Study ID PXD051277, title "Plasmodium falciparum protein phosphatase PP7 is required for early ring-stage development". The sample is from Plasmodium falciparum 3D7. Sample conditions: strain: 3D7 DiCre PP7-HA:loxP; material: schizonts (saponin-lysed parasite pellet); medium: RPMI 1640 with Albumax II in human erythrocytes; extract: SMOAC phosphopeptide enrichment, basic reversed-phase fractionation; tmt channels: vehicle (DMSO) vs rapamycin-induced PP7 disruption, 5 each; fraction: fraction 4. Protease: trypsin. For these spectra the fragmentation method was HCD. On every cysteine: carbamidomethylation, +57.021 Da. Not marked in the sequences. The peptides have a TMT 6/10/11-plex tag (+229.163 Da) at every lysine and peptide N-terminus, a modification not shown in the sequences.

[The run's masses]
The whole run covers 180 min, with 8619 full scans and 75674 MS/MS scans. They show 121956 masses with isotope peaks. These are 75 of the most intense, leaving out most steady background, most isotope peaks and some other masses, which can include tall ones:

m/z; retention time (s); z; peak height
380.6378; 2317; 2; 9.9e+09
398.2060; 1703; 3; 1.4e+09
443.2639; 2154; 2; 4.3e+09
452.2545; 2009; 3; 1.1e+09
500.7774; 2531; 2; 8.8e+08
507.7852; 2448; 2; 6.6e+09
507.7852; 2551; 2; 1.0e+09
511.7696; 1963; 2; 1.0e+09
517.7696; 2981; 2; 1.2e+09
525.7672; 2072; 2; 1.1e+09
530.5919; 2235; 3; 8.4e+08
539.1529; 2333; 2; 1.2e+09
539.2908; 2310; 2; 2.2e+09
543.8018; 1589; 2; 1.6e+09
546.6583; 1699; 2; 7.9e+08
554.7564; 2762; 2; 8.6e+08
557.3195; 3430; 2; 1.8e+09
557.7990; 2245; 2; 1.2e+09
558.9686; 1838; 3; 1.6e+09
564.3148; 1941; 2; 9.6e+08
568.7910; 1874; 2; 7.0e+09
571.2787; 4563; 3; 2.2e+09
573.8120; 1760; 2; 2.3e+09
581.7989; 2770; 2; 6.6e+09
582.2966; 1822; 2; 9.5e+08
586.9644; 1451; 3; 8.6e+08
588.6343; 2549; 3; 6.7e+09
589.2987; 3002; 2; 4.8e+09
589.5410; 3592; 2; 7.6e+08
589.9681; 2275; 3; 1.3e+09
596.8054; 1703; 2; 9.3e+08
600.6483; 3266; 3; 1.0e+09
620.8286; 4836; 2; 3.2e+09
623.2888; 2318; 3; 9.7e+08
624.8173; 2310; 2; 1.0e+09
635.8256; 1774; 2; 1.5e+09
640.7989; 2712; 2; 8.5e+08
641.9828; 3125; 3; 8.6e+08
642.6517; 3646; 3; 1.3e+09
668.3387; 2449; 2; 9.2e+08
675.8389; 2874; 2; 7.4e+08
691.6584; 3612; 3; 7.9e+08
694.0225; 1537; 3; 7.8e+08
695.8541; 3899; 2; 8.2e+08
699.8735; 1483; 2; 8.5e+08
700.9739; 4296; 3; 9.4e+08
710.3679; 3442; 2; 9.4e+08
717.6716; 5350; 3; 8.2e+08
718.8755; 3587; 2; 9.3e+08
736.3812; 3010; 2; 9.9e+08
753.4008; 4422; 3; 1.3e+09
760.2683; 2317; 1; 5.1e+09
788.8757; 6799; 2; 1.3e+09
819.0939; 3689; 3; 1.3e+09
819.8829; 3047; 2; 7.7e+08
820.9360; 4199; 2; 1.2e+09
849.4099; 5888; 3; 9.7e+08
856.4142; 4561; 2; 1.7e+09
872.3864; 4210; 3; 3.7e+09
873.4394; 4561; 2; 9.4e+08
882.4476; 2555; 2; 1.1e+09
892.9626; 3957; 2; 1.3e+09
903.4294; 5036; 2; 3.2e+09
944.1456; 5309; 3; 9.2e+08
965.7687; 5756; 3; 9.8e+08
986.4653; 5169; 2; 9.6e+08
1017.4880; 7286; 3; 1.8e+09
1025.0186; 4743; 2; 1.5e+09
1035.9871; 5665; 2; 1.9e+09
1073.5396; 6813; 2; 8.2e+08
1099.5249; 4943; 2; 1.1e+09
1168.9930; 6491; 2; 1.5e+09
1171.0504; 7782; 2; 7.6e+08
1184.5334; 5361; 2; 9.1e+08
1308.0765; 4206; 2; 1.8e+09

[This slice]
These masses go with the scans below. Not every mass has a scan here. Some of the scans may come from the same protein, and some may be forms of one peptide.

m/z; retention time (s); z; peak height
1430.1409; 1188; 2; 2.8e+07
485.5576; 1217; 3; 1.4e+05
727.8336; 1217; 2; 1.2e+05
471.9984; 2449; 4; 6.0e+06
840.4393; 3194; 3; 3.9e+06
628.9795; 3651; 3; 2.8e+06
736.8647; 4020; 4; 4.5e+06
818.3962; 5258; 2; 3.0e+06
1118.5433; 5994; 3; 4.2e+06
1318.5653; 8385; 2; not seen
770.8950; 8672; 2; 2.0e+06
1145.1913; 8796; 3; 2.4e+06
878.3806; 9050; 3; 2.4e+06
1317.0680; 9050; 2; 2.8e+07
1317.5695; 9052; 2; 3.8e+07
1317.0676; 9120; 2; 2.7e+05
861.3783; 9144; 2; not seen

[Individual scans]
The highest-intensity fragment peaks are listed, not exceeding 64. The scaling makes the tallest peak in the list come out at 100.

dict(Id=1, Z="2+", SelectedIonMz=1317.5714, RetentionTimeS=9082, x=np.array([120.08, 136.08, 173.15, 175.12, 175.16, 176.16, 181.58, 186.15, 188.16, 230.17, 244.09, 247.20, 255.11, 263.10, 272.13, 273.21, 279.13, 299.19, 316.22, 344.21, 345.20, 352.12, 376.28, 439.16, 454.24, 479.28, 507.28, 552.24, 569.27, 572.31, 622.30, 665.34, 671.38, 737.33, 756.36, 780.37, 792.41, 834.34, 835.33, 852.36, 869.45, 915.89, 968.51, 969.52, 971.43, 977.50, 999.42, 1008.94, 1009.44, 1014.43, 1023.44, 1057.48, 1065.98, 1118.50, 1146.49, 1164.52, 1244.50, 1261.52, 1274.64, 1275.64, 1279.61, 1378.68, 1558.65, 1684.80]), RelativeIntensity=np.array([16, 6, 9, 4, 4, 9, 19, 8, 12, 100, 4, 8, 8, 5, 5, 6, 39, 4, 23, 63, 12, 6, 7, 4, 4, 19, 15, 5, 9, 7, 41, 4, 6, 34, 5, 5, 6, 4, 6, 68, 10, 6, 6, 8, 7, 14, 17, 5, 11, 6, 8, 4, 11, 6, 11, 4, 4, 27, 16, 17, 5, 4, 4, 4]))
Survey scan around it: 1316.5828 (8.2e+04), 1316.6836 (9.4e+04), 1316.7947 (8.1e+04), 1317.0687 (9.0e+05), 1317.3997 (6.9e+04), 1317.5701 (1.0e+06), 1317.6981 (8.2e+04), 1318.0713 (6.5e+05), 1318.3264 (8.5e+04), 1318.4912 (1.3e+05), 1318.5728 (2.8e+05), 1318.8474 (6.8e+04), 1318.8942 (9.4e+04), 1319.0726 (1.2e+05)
Fragment assignments:
m/z 279.13: y2 +PY
m/z 977.50: y8
m/z 344.21: b1 +N
m/z 507.28: b2 +Y
m/z 622.30: b3 +D
m/z 737.33: b4 +D
m/z 852.36: b5 +D
m/z 999.42: b6 +F
m/z 1146.49: b7 +F
m/z 1261.52: b8 +D
m/z 1274.64: y11-H3PO4
m/z 834.34: b5-H2O
m/z 835.33: b5-NH3
m/z 1244.50: b8-NH3
m/z 1558.65: b11-H3PO4
m/z 316.22: a1
m/z 479.28: a2
m/z 971.43: a6
m/z 1118.50: a7
m/z 244.09: internal-DQ
m/z 263.10: internal-DF
m/z 272.13: internal-DR
m/z 120.08: imm F
m/z 136.08: imm Y
m/z 230.17: intact tag
m/z 1275.64: y11-H3PO4 M+1
Putative IDs:
* NYDDDFFDLS(ph)DRDQSIVPY isolated at M+1 [good, 90%]

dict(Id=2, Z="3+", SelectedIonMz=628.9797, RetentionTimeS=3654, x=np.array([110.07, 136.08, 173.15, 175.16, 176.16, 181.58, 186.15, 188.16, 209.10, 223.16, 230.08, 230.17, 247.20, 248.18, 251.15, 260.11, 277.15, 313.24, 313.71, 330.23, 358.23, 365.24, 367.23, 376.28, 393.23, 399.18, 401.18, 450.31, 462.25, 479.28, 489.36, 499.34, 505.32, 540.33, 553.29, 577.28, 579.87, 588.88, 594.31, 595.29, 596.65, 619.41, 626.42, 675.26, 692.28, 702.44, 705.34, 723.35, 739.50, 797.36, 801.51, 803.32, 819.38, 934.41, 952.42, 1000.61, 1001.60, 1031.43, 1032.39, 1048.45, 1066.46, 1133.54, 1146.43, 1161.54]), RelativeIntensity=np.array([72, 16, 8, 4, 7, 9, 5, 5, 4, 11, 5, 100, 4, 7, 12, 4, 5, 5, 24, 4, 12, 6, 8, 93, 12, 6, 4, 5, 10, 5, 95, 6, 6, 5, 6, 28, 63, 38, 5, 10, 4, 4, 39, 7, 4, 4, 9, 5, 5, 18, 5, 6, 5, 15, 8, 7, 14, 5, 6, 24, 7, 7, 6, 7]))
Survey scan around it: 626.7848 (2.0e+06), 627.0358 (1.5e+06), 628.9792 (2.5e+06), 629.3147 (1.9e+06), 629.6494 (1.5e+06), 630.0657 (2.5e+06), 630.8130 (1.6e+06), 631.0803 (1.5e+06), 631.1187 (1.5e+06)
Fragment assignments:
m/z 376.28: y1 +K
m/z 489.36: y2 +L
m/z 626.42: y3 +H
m/z 313.71: y3++
m/z 739.50: y4 +L
m/z 393.23: b1 +Y
m/z 675.26: b3 +S(ph)D
m/z 803.32: b4 +Q
m/z 1032.39: b6 +ND
m/z 1146.43: b7 +N
m/z 462.25: b2-H3PO4
m/z 577.28: b3-H3PO4
m/z 705.34: b4-H3PO4
m/z 819.38: b5-H3PO4
m/z 934.41: b6-H3PO4
m/z 1048.45: b7-H3PO4
m/z 1161.54: b8-H3PO4
m/z 365.24: a1
m/z 223.16: internal-LH-CO
m/z 230.08: internal-ND
m/z 251.15: internal-LH
m/z 110.07: imm H
m/z 136.08: imm Y
m/z 230.17: intact tag
Putative IDs:
* YS(ph)DQNDNLHLK [firm, 99%]

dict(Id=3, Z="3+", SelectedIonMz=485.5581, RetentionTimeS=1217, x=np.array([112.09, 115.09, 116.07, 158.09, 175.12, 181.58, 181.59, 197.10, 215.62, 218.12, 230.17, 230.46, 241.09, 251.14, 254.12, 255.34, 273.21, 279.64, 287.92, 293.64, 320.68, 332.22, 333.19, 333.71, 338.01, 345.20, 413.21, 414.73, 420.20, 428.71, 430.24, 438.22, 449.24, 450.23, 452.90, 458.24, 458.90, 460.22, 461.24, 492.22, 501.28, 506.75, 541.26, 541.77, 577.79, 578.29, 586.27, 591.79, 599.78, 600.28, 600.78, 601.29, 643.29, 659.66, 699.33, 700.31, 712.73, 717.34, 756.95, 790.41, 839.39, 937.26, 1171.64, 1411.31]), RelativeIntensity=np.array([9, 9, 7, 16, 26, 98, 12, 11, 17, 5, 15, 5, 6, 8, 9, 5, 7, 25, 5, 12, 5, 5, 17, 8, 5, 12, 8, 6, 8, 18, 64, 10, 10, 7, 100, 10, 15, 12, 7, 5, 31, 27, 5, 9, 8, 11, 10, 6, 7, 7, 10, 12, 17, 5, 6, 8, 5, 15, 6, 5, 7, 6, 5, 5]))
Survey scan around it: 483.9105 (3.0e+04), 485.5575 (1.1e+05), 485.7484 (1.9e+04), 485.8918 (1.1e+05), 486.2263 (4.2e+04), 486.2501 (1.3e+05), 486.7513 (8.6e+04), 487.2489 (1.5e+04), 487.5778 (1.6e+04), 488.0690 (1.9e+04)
Fragment assignments:
m/z 175.12: y1 +R
m/z 333.19: y3 +GT
m/z 430.24: y4 +P
m/z 215.62: y4++
m/z 501.28: y5 +A
m/z 251.14: y5++
m/z 414.73: y9++
m/z 345.20: b1 +D
m/z 460.22: b2 +D
m/z 158.09: y1-NH3
m/z 413.21: y4-NH3
m/z 320.68: y6-NH3++
m/z 449.24: y10-H3PO4++
m/z 506.75: y11-H3PO4++
m/z 586.27: b4-H3PO4
m/z 643.29: b5-H3PO4
m/z 700.31: b6-H3PO4
m/z 428.71: b7-H3PO4++
m/z 541.26: b10-H3PO4++
m/z 591.79: b11-H3PO4++
m/z 452.90: prec-H3PO4+++
m/z 112.09: imm R-NH3
m/z 230.17: intact tag
Putative IDs:
* DDS(ph)GGGRAPGTR [firm, 99%]

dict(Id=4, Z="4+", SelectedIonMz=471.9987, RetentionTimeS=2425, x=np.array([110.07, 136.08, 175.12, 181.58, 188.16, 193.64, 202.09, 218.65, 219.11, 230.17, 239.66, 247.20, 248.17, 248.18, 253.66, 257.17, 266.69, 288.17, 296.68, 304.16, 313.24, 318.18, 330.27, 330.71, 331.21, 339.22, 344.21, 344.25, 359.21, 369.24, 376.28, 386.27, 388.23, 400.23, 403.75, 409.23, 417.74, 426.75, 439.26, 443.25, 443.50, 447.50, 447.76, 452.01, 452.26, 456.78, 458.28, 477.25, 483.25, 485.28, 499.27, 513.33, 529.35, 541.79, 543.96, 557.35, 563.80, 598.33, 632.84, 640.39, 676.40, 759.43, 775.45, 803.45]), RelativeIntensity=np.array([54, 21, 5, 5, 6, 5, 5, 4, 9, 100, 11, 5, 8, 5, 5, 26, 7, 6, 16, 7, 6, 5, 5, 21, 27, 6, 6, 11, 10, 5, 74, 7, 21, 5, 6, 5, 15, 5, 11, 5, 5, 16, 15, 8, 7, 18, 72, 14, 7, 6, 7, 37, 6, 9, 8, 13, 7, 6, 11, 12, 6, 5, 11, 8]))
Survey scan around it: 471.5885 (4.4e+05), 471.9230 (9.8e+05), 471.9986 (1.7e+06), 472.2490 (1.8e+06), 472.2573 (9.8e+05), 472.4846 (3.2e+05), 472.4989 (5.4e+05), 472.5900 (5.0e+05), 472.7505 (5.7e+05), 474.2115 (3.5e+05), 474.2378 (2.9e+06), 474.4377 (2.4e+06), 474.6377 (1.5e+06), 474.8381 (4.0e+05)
Fragment assignments:
m/z 376.28: y1 +K
m/z 266.69: y2++ +R
m/z 331.21: y3++ +E
m/z 541.79: y6++ +EYE
m/z 598.33: y7++ +I
m/z 386.27: b1 +R
m/z 193.64: b1++
m/z 632.84: y8-H3PO4++
m/z 253.66: b2-NH3++
m/z 296.68: b3-H3PO4++
m/z 417.74: b5-H3PO4++
m/z 499.27: b6-H3PO4++
m/z 563.80: b7-H3PO4++
m/z 447.50: prec-H3PO4++++
m/z 110.07: imm H
m/z 136.08: imm Y
m/z 230.17: intact tag
m/z 447.76: prec-H3PO4++++ M+1
Putative IDs:
* RHS(ph)IEYEERK [firm, 99%]

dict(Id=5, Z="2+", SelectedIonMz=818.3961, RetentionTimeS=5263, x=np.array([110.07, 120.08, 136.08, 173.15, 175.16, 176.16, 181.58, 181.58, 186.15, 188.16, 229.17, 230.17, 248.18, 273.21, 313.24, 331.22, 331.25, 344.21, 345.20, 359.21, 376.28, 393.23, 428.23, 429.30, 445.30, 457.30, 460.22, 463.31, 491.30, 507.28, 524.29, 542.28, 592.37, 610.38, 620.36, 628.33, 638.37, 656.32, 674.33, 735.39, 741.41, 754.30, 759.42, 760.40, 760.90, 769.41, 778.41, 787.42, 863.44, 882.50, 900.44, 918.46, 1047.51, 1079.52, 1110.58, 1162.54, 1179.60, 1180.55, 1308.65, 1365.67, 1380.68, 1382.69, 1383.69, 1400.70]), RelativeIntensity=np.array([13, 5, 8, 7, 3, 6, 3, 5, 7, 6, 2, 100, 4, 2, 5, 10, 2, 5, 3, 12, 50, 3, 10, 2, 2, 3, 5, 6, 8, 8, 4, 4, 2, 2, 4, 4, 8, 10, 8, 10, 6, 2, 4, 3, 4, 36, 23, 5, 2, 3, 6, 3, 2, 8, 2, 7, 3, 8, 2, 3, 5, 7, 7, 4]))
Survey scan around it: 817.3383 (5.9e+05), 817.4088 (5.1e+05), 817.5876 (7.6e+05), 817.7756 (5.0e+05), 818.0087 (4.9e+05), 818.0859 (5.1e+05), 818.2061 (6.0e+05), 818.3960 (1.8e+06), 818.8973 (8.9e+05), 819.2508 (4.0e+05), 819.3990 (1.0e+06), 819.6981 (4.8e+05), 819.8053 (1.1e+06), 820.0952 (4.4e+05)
Fragment assignments:
m/z 376.28: y1 +K
m/z 491.30: y2 +D
m/z 638.37: y3 +F
m/z 769.41: y4 +M
m/z 882.50: y5 +I
m/z 1110.58: y7 +NN
m/z 359.21: b1 +E
m/z 754.30: b4 +S(ph)NN
m/z 620.36: y3-H2O
m/z 1179.60: y8-H3PO4
m/z 428.23: b2-H3PO4
m/z 542.28: b3-H3PO4
m/z 656.32: b4-H3PO4
m/z 900.44: b6-H3PO4
m/z 1047.51: b7-H3PO4
m/z 1162.54: b8-H3PO4
m/z 331.22: a1
m/z 120.08: imm F
m/z 230.17: intact tag
Putative IDs:
* ES(ph)NNIMFDK [firm, 99%]

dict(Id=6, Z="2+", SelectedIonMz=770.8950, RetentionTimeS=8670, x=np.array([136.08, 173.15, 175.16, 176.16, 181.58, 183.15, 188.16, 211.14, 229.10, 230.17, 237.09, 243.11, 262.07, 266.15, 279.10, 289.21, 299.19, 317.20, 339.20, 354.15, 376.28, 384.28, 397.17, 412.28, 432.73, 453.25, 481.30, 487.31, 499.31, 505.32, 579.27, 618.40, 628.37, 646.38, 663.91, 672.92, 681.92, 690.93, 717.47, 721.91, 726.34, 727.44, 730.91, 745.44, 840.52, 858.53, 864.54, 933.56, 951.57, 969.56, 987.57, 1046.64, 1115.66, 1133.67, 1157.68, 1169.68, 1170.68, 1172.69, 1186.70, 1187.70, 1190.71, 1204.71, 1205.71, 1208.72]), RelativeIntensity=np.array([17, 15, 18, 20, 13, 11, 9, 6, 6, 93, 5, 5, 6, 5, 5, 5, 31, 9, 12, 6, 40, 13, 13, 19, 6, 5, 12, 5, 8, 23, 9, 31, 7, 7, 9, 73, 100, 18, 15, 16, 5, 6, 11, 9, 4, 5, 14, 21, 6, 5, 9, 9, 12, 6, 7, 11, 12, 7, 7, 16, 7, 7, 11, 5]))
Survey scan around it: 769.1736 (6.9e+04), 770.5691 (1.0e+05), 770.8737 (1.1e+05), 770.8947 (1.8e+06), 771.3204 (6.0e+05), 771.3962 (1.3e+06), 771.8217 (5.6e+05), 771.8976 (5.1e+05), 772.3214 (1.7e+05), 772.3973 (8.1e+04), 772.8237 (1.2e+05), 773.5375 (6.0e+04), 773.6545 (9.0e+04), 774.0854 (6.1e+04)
Fragment assignments:
m/z 376.28: y1 +K
m/z 505.32: y2 +E
m/z 618.40: y3 +L
m/z 717.47: y4 +V
m/z 864.54: y5 +F
m/z 397.17: b1 +S(ph)
m/z 487.31: y2-H2O
m/z 933.56: y6-H3PO4
m/z 1046.64: y7-H3PO4
m/z 412.28: b2-H3PO4
m/z 579.27: b3-H3PO4
m/z 726.34: b4-H3PO4
m/z 721.91: prec-H3PO4++
m/z 230.17: intact tag
Putative IDs:
* S(ph)IS(ph)FVLEK [firm, 99%]

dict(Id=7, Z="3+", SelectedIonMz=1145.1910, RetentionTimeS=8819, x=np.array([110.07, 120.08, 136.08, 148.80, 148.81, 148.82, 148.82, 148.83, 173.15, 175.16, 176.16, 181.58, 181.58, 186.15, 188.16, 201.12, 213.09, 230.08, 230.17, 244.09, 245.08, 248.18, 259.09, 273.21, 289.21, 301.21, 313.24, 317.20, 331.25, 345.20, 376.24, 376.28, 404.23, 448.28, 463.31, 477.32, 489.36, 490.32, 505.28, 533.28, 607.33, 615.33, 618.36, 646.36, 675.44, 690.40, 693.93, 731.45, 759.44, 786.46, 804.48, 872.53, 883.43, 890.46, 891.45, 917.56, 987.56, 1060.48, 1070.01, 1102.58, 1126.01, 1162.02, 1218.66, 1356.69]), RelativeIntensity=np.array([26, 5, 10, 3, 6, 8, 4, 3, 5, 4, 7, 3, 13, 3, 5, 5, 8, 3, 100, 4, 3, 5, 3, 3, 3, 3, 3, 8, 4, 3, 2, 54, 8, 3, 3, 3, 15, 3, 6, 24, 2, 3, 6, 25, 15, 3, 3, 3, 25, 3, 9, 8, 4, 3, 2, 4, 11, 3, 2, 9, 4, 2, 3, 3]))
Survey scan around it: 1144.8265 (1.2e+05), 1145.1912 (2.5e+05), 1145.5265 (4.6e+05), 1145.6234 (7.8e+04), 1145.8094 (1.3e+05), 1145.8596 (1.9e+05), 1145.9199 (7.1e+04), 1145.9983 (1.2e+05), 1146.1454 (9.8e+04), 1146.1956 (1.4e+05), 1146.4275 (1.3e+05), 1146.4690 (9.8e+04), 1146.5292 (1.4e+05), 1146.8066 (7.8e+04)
Fragment assignments:
m/z 376.28: y1 +K
m/z 489.36: y2 +L
m/z 675.44: y3 +W
m/z 804.48: y4 +E
m/z 917.56: y5 +L
m/z 317.20: b1 +S
m/z 404.23: b2 +S
m/z 533.28: b3 +E
m/z 646.36: b4 +L
m/z 759.44: b5 +L
m/z 872.53: b6 +L
m/z 987.56: b7 +D
m/z 1102.58: b8 +D
m/z 786.46: y4-H2O
m/z 1356.69: b11-H3PO4
m/z 289.21: a1
m/z 376.24: a2
m/z 505.28: a3
m/z 618.36: a4
m/z 731.45: a5
m/z 230.08: internal-DN
m/z 244.09: internal-NE
m/z 245.08: internal-ED
m/z 110.07: imm H
m/z 230.17: intact tag
Putative IDs:
* SSELLLDDAS(ph)NTHS(ph)NNEDNALEWLK [tentative, 50%]
* SSELLLDDAS(ph)NT(ph)HSNNEDNALEWLK [speculative, 30%]
* SSELLLDDASNT(ph)HS(ph)NNEDNALEWLK [speculative, 15%]
The site of the modification is ambiguous.

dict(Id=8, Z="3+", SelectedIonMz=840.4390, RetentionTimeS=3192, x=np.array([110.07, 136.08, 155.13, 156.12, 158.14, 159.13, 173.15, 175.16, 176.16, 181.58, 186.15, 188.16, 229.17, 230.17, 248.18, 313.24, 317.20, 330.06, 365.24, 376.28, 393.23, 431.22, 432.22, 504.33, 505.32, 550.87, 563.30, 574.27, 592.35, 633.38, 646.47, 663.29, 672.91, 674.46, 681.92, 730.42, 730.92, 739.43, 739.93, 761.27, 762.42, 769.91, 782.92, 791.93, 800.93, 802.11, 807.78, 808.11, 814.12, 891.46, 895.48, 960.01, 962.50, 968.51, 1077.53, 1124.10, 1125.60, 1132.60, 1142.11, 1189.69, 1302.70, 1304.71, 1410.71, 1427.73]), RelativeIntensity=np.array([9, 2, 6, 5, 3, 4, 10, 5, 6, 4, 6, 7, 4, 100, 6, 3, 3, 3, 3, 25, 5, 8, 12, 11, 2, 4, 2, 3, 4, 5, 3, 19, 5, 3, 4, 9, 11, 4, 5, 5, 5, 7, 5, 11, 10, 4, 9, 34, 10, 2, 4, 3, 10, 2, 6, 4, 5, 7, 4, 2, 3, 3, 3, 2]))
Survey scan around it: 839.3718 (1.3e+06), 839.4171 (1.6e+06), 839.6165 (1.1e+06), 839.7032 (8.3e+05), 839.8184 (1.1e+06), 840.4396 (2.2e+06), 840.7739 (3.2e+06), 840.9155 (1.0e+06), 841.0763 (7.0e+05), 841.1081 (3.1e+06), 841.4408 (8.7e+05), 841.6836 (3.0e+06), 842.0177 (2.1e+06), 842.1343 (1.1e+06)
Fragment assignments:
m/z 376.28: y1 +K
m/z 504.33: y2 +Q
m/z 633.38: y3 +E
m/z 762.42: y4 +E
m/z 891.46: y5 +E
m/z 962.50: y6 +A
m/z 1077.53: y7 +D
m/z 317.20: b1 +S
m/z 674.46: b2 +K
m/z 550.87: b4-H3PO4++
m/z 672.91: b6-H3PO4++
m/z 730.42: b7-H3PO4++
m/z 646.47: a2
m/z 807.78: prec-H3PO4+++
m/z 230.17: intact tag
m/z 730.92: b7-H3PO4++ M+1
Putative IDs:
* SKKS(ph)EDDAEEEQK [firm, 98%]

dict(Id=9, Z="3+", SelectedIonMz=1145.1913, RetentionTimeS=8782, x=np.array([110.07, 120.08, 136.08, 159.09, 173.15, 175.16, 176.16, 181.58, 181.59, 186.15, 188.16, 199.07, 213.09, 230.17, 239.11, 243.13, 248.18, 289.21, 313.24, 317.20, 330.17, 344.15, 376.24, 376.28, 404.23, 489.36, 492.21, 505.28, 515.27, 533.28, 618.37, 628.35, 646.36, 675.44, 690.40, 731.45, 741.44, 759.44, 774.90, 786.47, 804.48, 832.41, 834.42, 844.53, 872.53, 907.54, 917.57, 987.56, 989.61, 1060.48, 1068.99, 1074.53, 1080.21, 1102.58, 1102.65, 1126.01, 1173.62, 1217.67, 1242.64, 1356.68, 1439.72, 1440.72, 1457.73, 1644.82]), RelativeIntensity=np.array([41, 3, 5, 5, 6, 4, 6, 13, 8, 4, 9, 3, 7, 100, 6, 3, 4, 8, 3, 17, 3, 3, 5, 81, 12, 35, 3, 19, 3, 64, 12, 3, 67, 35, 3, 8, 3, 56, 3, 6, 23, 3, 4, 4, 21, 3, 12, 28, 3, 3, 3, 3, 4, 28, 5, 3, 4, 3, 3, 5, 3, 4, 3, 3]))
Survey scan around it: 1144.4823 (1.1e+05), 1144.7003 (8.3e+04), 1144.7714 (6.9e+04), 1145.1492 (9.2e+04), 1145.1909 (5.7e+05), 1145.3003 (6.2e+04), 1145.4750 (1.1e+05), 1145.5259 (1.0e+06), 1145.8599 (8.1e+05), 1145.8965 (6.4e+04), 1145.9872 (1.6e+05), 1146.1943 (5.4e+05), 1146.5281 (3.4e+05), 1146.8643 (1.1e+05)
Fragment assignments:
m/z 376.28: y1 +K
m/z 489.36: y2 +L
m/z 675.44: y3 +W
m/z 804.48: y4 +E
m/z 917.57: y5 +L
m/z 1102.65: y7 +NA
m/z 1217.67: y8 +D
m/z 317.20: b1 +S
m/z 404.23: b2 +S
m/z 533.28: b3 +E
m/z 646.36: b4 +L
m/z 759.44: b5 +L
m/z 872.53: b6 +L
m/z 987.56: b7 +D
m/z 1102.58: b8 +D
m/z 1173.62: b9 +A
m/z 786.47: y4-H2O
m/z 515.27: b3-H2O
m/z 628.35: b4-H2O
m/z 741.44: b5-H2O
m/z 1242.64: b10-H3PO4
m/z 1356.68: b11-H3PO4
m/z 1457.73: b12-H3PO4
m/z 289.21: a1
m/z 376.24: a2
m/z 505.28: a3
m/z 618.37: a4
m/z 731.45: a5
m/z 844.53: a6
m/z 239.11: internal-TH
m/z 243.13: internal-EL
m/z 330.17: internal-SEL
m/z 344.15: internal-LDD
m/z 110.07: imm H
m/z 159.09: imm W
m/z 230.17: intact tag
Putative IDs:
* SSELLLDDAS(ph)NTHS(ph)NNEDNALEWLK [fair, 80%]
* SSELLLDDASNT(ph)HS(ph)NNEDNALEWLK [speculative, 10%]
* SSELLLDDAS(ph)NT(ph)HSNNEDNALEWLK [speculative, 5%]
The site of the modification is ambiguous.

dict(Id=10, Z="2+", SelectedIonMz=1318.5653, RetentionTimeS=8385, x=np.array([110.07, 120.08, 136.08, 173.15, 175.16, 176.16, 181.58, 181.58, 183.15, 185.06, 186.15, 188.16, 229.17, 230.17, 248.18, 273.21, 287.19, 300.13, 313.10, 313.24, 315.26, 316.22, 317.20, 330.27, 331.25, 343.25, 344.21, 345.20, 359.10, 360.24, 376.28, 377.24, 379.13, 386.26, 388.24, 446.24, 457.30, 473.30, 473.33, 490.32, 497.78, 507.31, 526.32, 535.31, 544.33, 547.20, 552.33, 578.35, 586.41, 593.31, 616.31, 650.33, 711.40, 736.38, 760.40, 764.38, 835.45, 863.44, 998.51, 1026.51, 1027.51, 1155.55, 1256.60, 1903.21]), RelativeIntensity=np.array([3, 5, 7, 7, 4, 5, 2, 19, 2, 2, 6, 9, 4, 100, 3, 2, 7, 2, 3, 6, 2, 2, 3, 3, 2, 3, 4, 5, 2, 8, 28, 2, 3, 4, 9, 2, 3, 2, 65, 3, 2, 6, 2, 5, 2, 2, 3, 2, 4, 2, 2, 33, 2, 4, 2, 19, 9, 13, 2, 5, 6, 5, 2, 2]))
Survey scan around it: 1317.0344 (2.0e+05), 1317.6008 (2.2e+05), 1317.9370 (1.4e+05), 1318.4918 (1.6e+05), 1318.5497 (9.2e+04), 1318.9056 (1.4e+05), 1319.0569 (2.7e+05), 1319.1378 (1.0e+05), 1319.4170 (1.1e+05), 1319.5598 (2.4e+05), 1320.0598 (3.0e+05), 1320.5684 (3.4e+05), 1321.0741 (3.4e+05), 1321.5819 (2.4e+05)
Fragment assignments: -
Putative IDs: no reliable match

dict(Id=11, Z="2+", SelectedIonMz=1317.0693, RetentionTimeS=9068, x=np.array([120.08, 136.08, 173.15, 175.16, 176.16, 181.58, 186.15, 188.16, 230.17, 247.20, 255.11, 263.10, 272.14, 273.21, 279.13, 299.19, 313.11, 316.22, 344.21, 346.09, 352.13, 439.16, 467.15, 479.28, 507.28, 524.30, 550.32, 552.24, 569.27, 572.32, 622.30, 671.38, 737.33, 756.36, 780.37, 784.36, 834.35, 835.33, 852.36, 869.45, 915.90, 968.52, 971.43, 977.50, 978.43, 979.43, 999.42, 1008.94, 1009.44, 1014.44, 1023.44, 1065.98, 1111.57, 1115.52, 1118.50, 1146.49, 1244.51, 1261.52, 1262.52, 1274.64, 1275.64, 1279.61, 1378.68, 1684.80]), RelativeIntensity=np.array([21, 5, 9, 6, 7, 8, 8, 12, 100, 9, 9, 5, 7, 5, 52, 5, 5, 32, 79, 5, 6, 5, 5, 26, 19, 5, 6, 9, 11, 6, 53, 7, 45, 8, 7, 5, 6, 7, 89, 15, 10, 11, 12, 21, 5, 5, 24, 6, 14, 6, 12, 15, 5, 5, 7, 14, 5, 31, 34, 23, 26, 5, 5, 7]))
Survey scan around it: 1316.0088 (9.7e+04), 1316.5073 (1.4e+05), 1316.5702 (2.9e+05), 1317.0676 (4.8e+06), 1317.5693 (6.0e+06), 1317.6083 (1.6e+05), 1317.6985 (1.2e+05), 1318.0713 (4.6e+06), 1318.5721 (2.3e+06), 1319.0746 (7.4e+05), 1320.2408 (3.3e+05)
Fragment assignments:
m/z 279.13: y2 +PY
m/z 977.50: y8
m/z 344.21: b1 +N
m/z 507.28: b2 +Y
m/z 622.30: b3 +D
m/z 737.33: b4 +D
m/z 852.36: b5 +D
m/z 999.42: b6 +F
m/z 1146.49: b7 +F
m/z 1261.52: b8 +D
m/z 1274.64: y11-H3PO4
m/z 834.35: b5-H2O
m/z 835.33: b5-NH3
m/z 1244.51: b8-NH3
m/z 979.43: b14-H3PO4++
m/z 316.22: a1
m/z 479.28: a2
m/z 971.43: a6
m/z 1118.50: a7
m/z 263.10: internal-DF
m/z 272.14: internal-DR
m/z 346.09: internal-DDD
m/z 120.08: imm F
m/z 136.08: imm Y
m/z 230.17: intact tag
m/z 1262.52: b8 M+1
m/z 1275.64: y11-H3PO4 M+1
Putative IDs:
* NYDDDFFDLS(ph)DRDQSIVPY [firm, 98%]

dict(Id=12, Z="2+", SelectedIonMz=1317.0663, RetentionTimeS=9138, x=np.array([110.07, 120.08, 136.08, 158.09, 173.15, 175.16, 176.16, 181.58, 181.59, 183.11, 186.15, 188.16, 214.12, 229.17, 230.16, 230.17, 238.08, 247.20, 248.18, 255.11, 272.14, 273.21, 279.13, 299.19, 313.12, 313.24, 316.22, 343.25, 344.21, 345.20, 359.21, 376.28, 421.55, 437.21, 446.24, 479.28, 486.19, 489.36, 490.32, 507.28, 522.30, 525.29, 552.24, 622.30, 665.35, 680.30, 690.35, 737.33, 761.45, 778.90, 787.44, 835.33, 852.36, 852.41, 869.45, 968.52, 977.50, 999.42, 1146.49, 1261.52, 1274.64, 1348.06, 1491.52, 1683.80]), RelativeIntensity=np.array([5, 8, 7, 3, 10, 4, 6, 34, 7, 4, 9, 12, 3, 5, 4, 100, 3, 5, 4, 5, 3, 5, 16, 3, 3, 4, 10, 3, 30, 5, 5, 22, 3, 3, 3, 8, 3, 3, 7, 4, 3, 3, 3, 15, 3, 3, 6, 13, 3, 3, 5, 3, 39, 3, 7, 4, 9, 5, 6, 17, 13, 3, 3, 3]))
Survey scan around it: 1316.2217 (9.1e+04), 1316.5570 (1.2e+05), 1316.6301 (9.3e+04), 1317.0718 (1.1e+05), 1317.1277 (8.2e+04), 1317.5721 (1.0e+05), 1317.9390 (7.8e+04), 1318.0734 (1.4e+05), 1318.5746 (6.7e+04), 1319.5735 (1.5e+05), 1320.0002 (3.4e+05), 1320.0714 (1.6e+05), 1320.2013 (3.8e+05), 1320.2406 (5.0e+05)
The same precursor as scan 11. Recurring here: scan 11's b3, b4, b5, b6, b7, b8, y2 and y8.
Fragment assignments:
m/z 279.13: y2 +PY
m/z 977.50: y8
m/z 344.21: b1 +N
m/z 507.28: b2 +Y
m/z 622.30: b3 +D
m/z 737.33: b4 +D
m/z 852.36: b5 +D
m/z 999.42: b6 +F
m/z 1146.49: b7 +F
m/z 1261.52: b8 +D
m/z 1274.64: y11-H3PO4
m/z 1683.80: y14-H3PO4
m/z 835.33: b5-NH3
m/z 316.22: a1
m/z 479.28: a2
m/z 120.08: imm F
m/z 136.08: imm Y
m/z 230.17: intact tag
Putative IDs:
* NYDDDFFDLS(ph)DRDQSIVPY [good, 95%]

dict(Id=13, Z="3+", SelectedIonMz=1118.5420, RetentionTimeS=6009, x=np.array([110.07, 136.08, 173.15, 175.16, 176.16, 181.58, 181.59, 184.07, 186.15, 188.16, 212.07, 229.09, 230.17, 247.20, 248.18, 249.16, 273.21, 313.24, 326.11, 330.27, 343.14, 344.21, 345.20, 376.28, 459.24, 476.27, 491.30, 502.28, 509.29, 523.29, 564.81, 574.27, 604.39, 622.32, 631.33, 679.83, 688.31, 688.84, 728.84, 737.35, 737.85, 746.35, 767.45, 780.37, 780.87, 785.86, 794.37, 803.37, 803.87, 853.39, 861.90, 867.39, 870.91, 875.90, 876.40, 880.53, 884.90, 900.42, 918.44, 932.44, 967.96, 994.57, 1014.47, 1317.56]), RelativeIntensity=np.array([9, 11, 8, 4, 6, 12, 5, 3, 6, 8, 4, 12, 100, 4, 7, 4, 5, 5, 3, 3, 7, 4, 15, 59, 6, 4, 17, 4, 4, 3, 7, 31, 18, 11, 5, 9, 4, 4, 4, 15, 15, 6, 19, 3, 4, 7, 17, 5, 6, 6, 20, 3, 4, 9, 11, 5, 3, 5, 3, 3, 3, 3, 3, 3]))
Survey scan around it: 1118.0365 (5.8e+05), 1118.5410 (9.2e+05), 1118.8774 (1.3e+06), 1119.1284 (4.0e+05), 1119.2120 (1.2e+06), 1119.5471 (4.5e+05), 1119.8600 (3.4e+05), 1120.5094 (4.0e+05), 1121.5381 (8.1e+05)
Fragment assignments:
m/z 376.28: y1 +K
m/z 491.30: y2 +D
m/z 604.39: y3 +L
m/z 767.45: y4 +Y
m/z 880.53: y5 +L
m/z 994.57: y6 +N
m/z 345.20: b1 +D
m/z 459.24: b2 +N
m/z 574.27: b3 +D
m/z 688.31: b4 +N
m/z 523.29: b5++ +K
m/z 564.81: b6-H3PO4++
m/z 622.32: b7-H3PO4++
m/z 679.83: b8-H3PO4++
m/z 737.35: b9-H3PO4++
m/z 794.37: b10-H3PO4++
m/z 875.90: b11-H3PO4++
m/z 932.44: b12-H3PO4++
m/z 967.96: b13-H3PO4++
m/z 229.09: internal-NN
m/z 343.14: internal-NNN
m/z 136.08: imm Y
m/z 230.17: intact tag
m/z 737.85: b9-H3PO4++ M+1
m/z 876.40: b11-H3PO4++ M+1
Putative IDs:
* DNDNKT(ph)DDDNYIAVNNNLYLDK [firm, 99%]

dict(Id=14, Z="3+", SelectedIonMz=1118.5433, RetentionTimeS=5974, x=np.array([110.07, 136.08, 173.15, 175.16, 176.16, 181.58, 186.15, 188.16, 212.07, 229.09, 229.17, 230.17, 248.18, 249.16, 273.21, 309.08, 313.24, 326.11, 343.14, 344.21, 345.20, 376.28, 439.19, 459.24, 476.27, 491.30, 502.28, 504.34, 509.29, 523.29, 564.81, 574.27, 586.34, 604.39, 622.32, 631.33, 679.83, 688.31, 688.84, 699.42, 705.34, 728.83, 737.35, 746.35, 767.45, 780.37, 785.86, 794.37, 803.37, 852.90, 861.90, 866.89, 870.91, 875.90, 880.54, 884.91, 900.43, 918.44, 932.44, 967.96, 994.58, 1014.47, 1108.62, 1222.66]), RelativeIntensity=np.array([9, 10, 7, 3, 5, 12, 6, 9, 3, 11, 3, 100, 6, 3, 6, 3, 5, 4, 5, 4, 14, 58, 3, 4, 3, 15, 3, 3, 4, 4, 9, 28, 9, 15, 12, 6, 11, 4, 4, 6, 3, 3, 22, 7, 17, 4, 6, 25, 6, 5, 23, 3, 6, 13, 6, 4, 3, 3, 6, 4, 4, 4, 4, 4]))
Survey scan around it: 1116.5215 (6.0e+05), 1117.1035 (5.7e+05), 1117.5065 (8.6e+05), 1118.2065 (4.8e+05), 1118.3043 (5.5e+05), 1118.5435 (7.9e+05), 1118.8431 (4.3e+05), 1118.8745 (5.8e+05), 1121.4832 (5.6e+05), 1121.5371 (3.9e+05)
The same precursor as scan 13. Recurring here: that scan's b4, b5++, y1, y2, y3, y4, y5 and y6.
Fragment assignments:
m/z 376.28: y1 +K
m/z 491.30: y2 +D
m/z 604.39: y3 +L
m/z 767.45: y4 +Y
m/z 880.54: y5 +L
m/z 994.58: y6 +N
m/z 1108.62: y7 +N
m/z 1222.66: y8 +N
m/z 345.20: b1 +D
m/z 459.24: b2 +N
m/z 574.27: b3 +D
m/z 688.31: b4 +N
m/z 523.29: b5++ +K
m/z 564.81: b6-H3PO4++
m/z 622.32: b7-H3PO4++
m/z 679.83: b8-H3PO4++
m/z 737.35: b9-H3PO4++
m/z 794.37: b10-H3PO4++
m/z 875.90: b11-H3PO4++
m/z 932.44: b12-H3PO4++
m/z 967.96: b13-H3PO4++
m/z 229.09: internal-NN
m/z 343.14: internal-NNN
m/z 136.08: imm Y
m/z 230.17: intact tag
Putative IDs:
* DNDNKT(ph)DDDNYIAVNNNLYLDK [firm, 99%]

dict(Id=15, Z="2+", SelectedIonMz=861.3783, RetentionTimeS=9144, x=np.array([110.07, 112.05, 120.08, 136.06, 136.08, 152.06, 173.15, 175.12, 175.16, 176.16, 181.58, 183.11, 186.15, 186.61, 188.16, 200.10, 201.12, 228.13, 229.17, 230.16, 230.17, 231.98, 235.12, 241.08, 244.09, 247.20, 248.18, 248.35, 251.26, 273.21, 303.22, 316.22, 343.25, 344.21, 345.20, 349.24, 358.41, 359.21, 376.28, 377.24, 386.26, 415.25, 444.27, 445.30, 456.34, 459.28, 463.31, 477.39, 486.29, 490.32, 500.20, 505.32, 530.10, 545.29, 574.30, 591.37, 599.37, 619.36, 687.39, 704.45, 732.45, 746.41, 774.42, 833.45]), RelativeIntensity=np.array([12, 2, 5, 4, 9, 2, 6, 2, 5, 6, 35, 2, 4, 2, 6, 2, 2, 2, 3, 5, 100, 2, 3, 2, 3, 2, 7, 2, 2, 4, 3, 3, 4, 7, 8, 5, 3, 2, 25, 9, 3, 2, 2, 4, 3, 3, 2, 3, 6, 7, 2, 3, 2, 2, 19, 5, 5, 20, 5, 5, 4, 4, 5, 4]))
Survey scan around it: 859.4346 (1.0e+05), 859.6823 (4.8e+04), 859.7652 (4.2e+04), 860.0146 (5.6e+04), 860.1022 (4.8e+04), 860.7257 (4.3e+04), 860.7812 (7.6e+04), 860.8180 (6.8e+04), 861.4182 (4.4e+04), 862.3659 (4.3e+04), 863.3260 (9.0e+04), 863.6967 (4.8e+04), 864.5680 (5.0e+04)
Fragment assignments: -
Putative IDs: no peptide assigned

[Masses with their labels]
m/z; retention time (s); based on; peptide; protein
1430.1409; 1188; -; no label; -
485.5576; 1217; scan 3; DDS(ph)GGGRAPGTR; Histone deacetylase (Q7K6A1)
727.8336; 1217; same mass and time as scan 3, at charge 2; DDS(ph)GGGRAPGTR; Histone deacetylase (Q7K6A1)
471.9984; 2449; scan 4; RHS(ph)IEYEERK; YL1 nuclear protein, putative (Q8IKJ7)
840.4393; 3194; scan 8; SKKS(ph)EDDAEEEQK; YL1 nuclear protein, putative (Q8IKJ7)
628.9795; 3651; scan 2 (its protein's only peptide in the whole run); YS(ph)DQNDNLHLK; SECIS-binding protein 2, putative (O77331) (rests on one peptide)
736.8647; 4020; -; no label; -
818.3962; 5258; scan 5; ES(ph)NNIMFDK; YL1 nuclear protein, putative (Q8IKJ7)
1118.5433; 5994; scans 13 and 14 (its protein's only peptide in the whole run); DNDNKT(ph)DDDNYIAVNNNLYLDK; Guanine nucleotide-exchange factor SEC12 (Q8IIK2) (rests on one peptide)
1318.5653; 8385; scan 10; no label; -
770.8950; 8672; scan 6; S(ph)IS(ph)FVLEK; YL1 nuclear protein, putative (Q8IKJ7)
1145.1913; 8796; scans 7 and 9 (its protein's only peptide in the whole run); SSELLLDDAS(ph)NTHS(ph)NNEDNALEWLK (site uncertain); Multiple RNA-binding domain-containing protein 1, putative (A0A144A1F1) (rests on one peptide)
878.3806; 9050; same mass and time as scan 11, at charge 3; NYDDDFFDLS(ph)DRDQSIVPY; Histone deacetylase (Q7K6A1)
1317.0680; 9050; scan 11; NYDDDFFDLS(ph)DRDQSIVPY; Histone deacetylase (Q7K6A1)
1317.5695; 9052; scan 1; NYDDDFFDLS(ph)DRDQSIVPY isolated at M+1; Histone deacetylase (Q7K6A1)
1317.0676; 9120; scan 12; NYDDDFFDLS(ph)DRDQSIVPY; Histone deacetylase (Q7K6A1)
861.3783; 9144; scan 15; no label; -

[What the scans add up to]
- Scans 1, 3, 11 and 12: 2 peptides of Histone deacetylase (PF3D7_0925700, Q7K6A1). These scans cover residues 406-417 and 431-449 of its 449 residues.
- Scans 4, 5, 6 and 8: 4 peptides of YL1 nuclear protein, putative (PF3D7_1464000, Q8IKJ7). These scans cover residues 11-27, 175-184 and 229-241 of its 705 residues.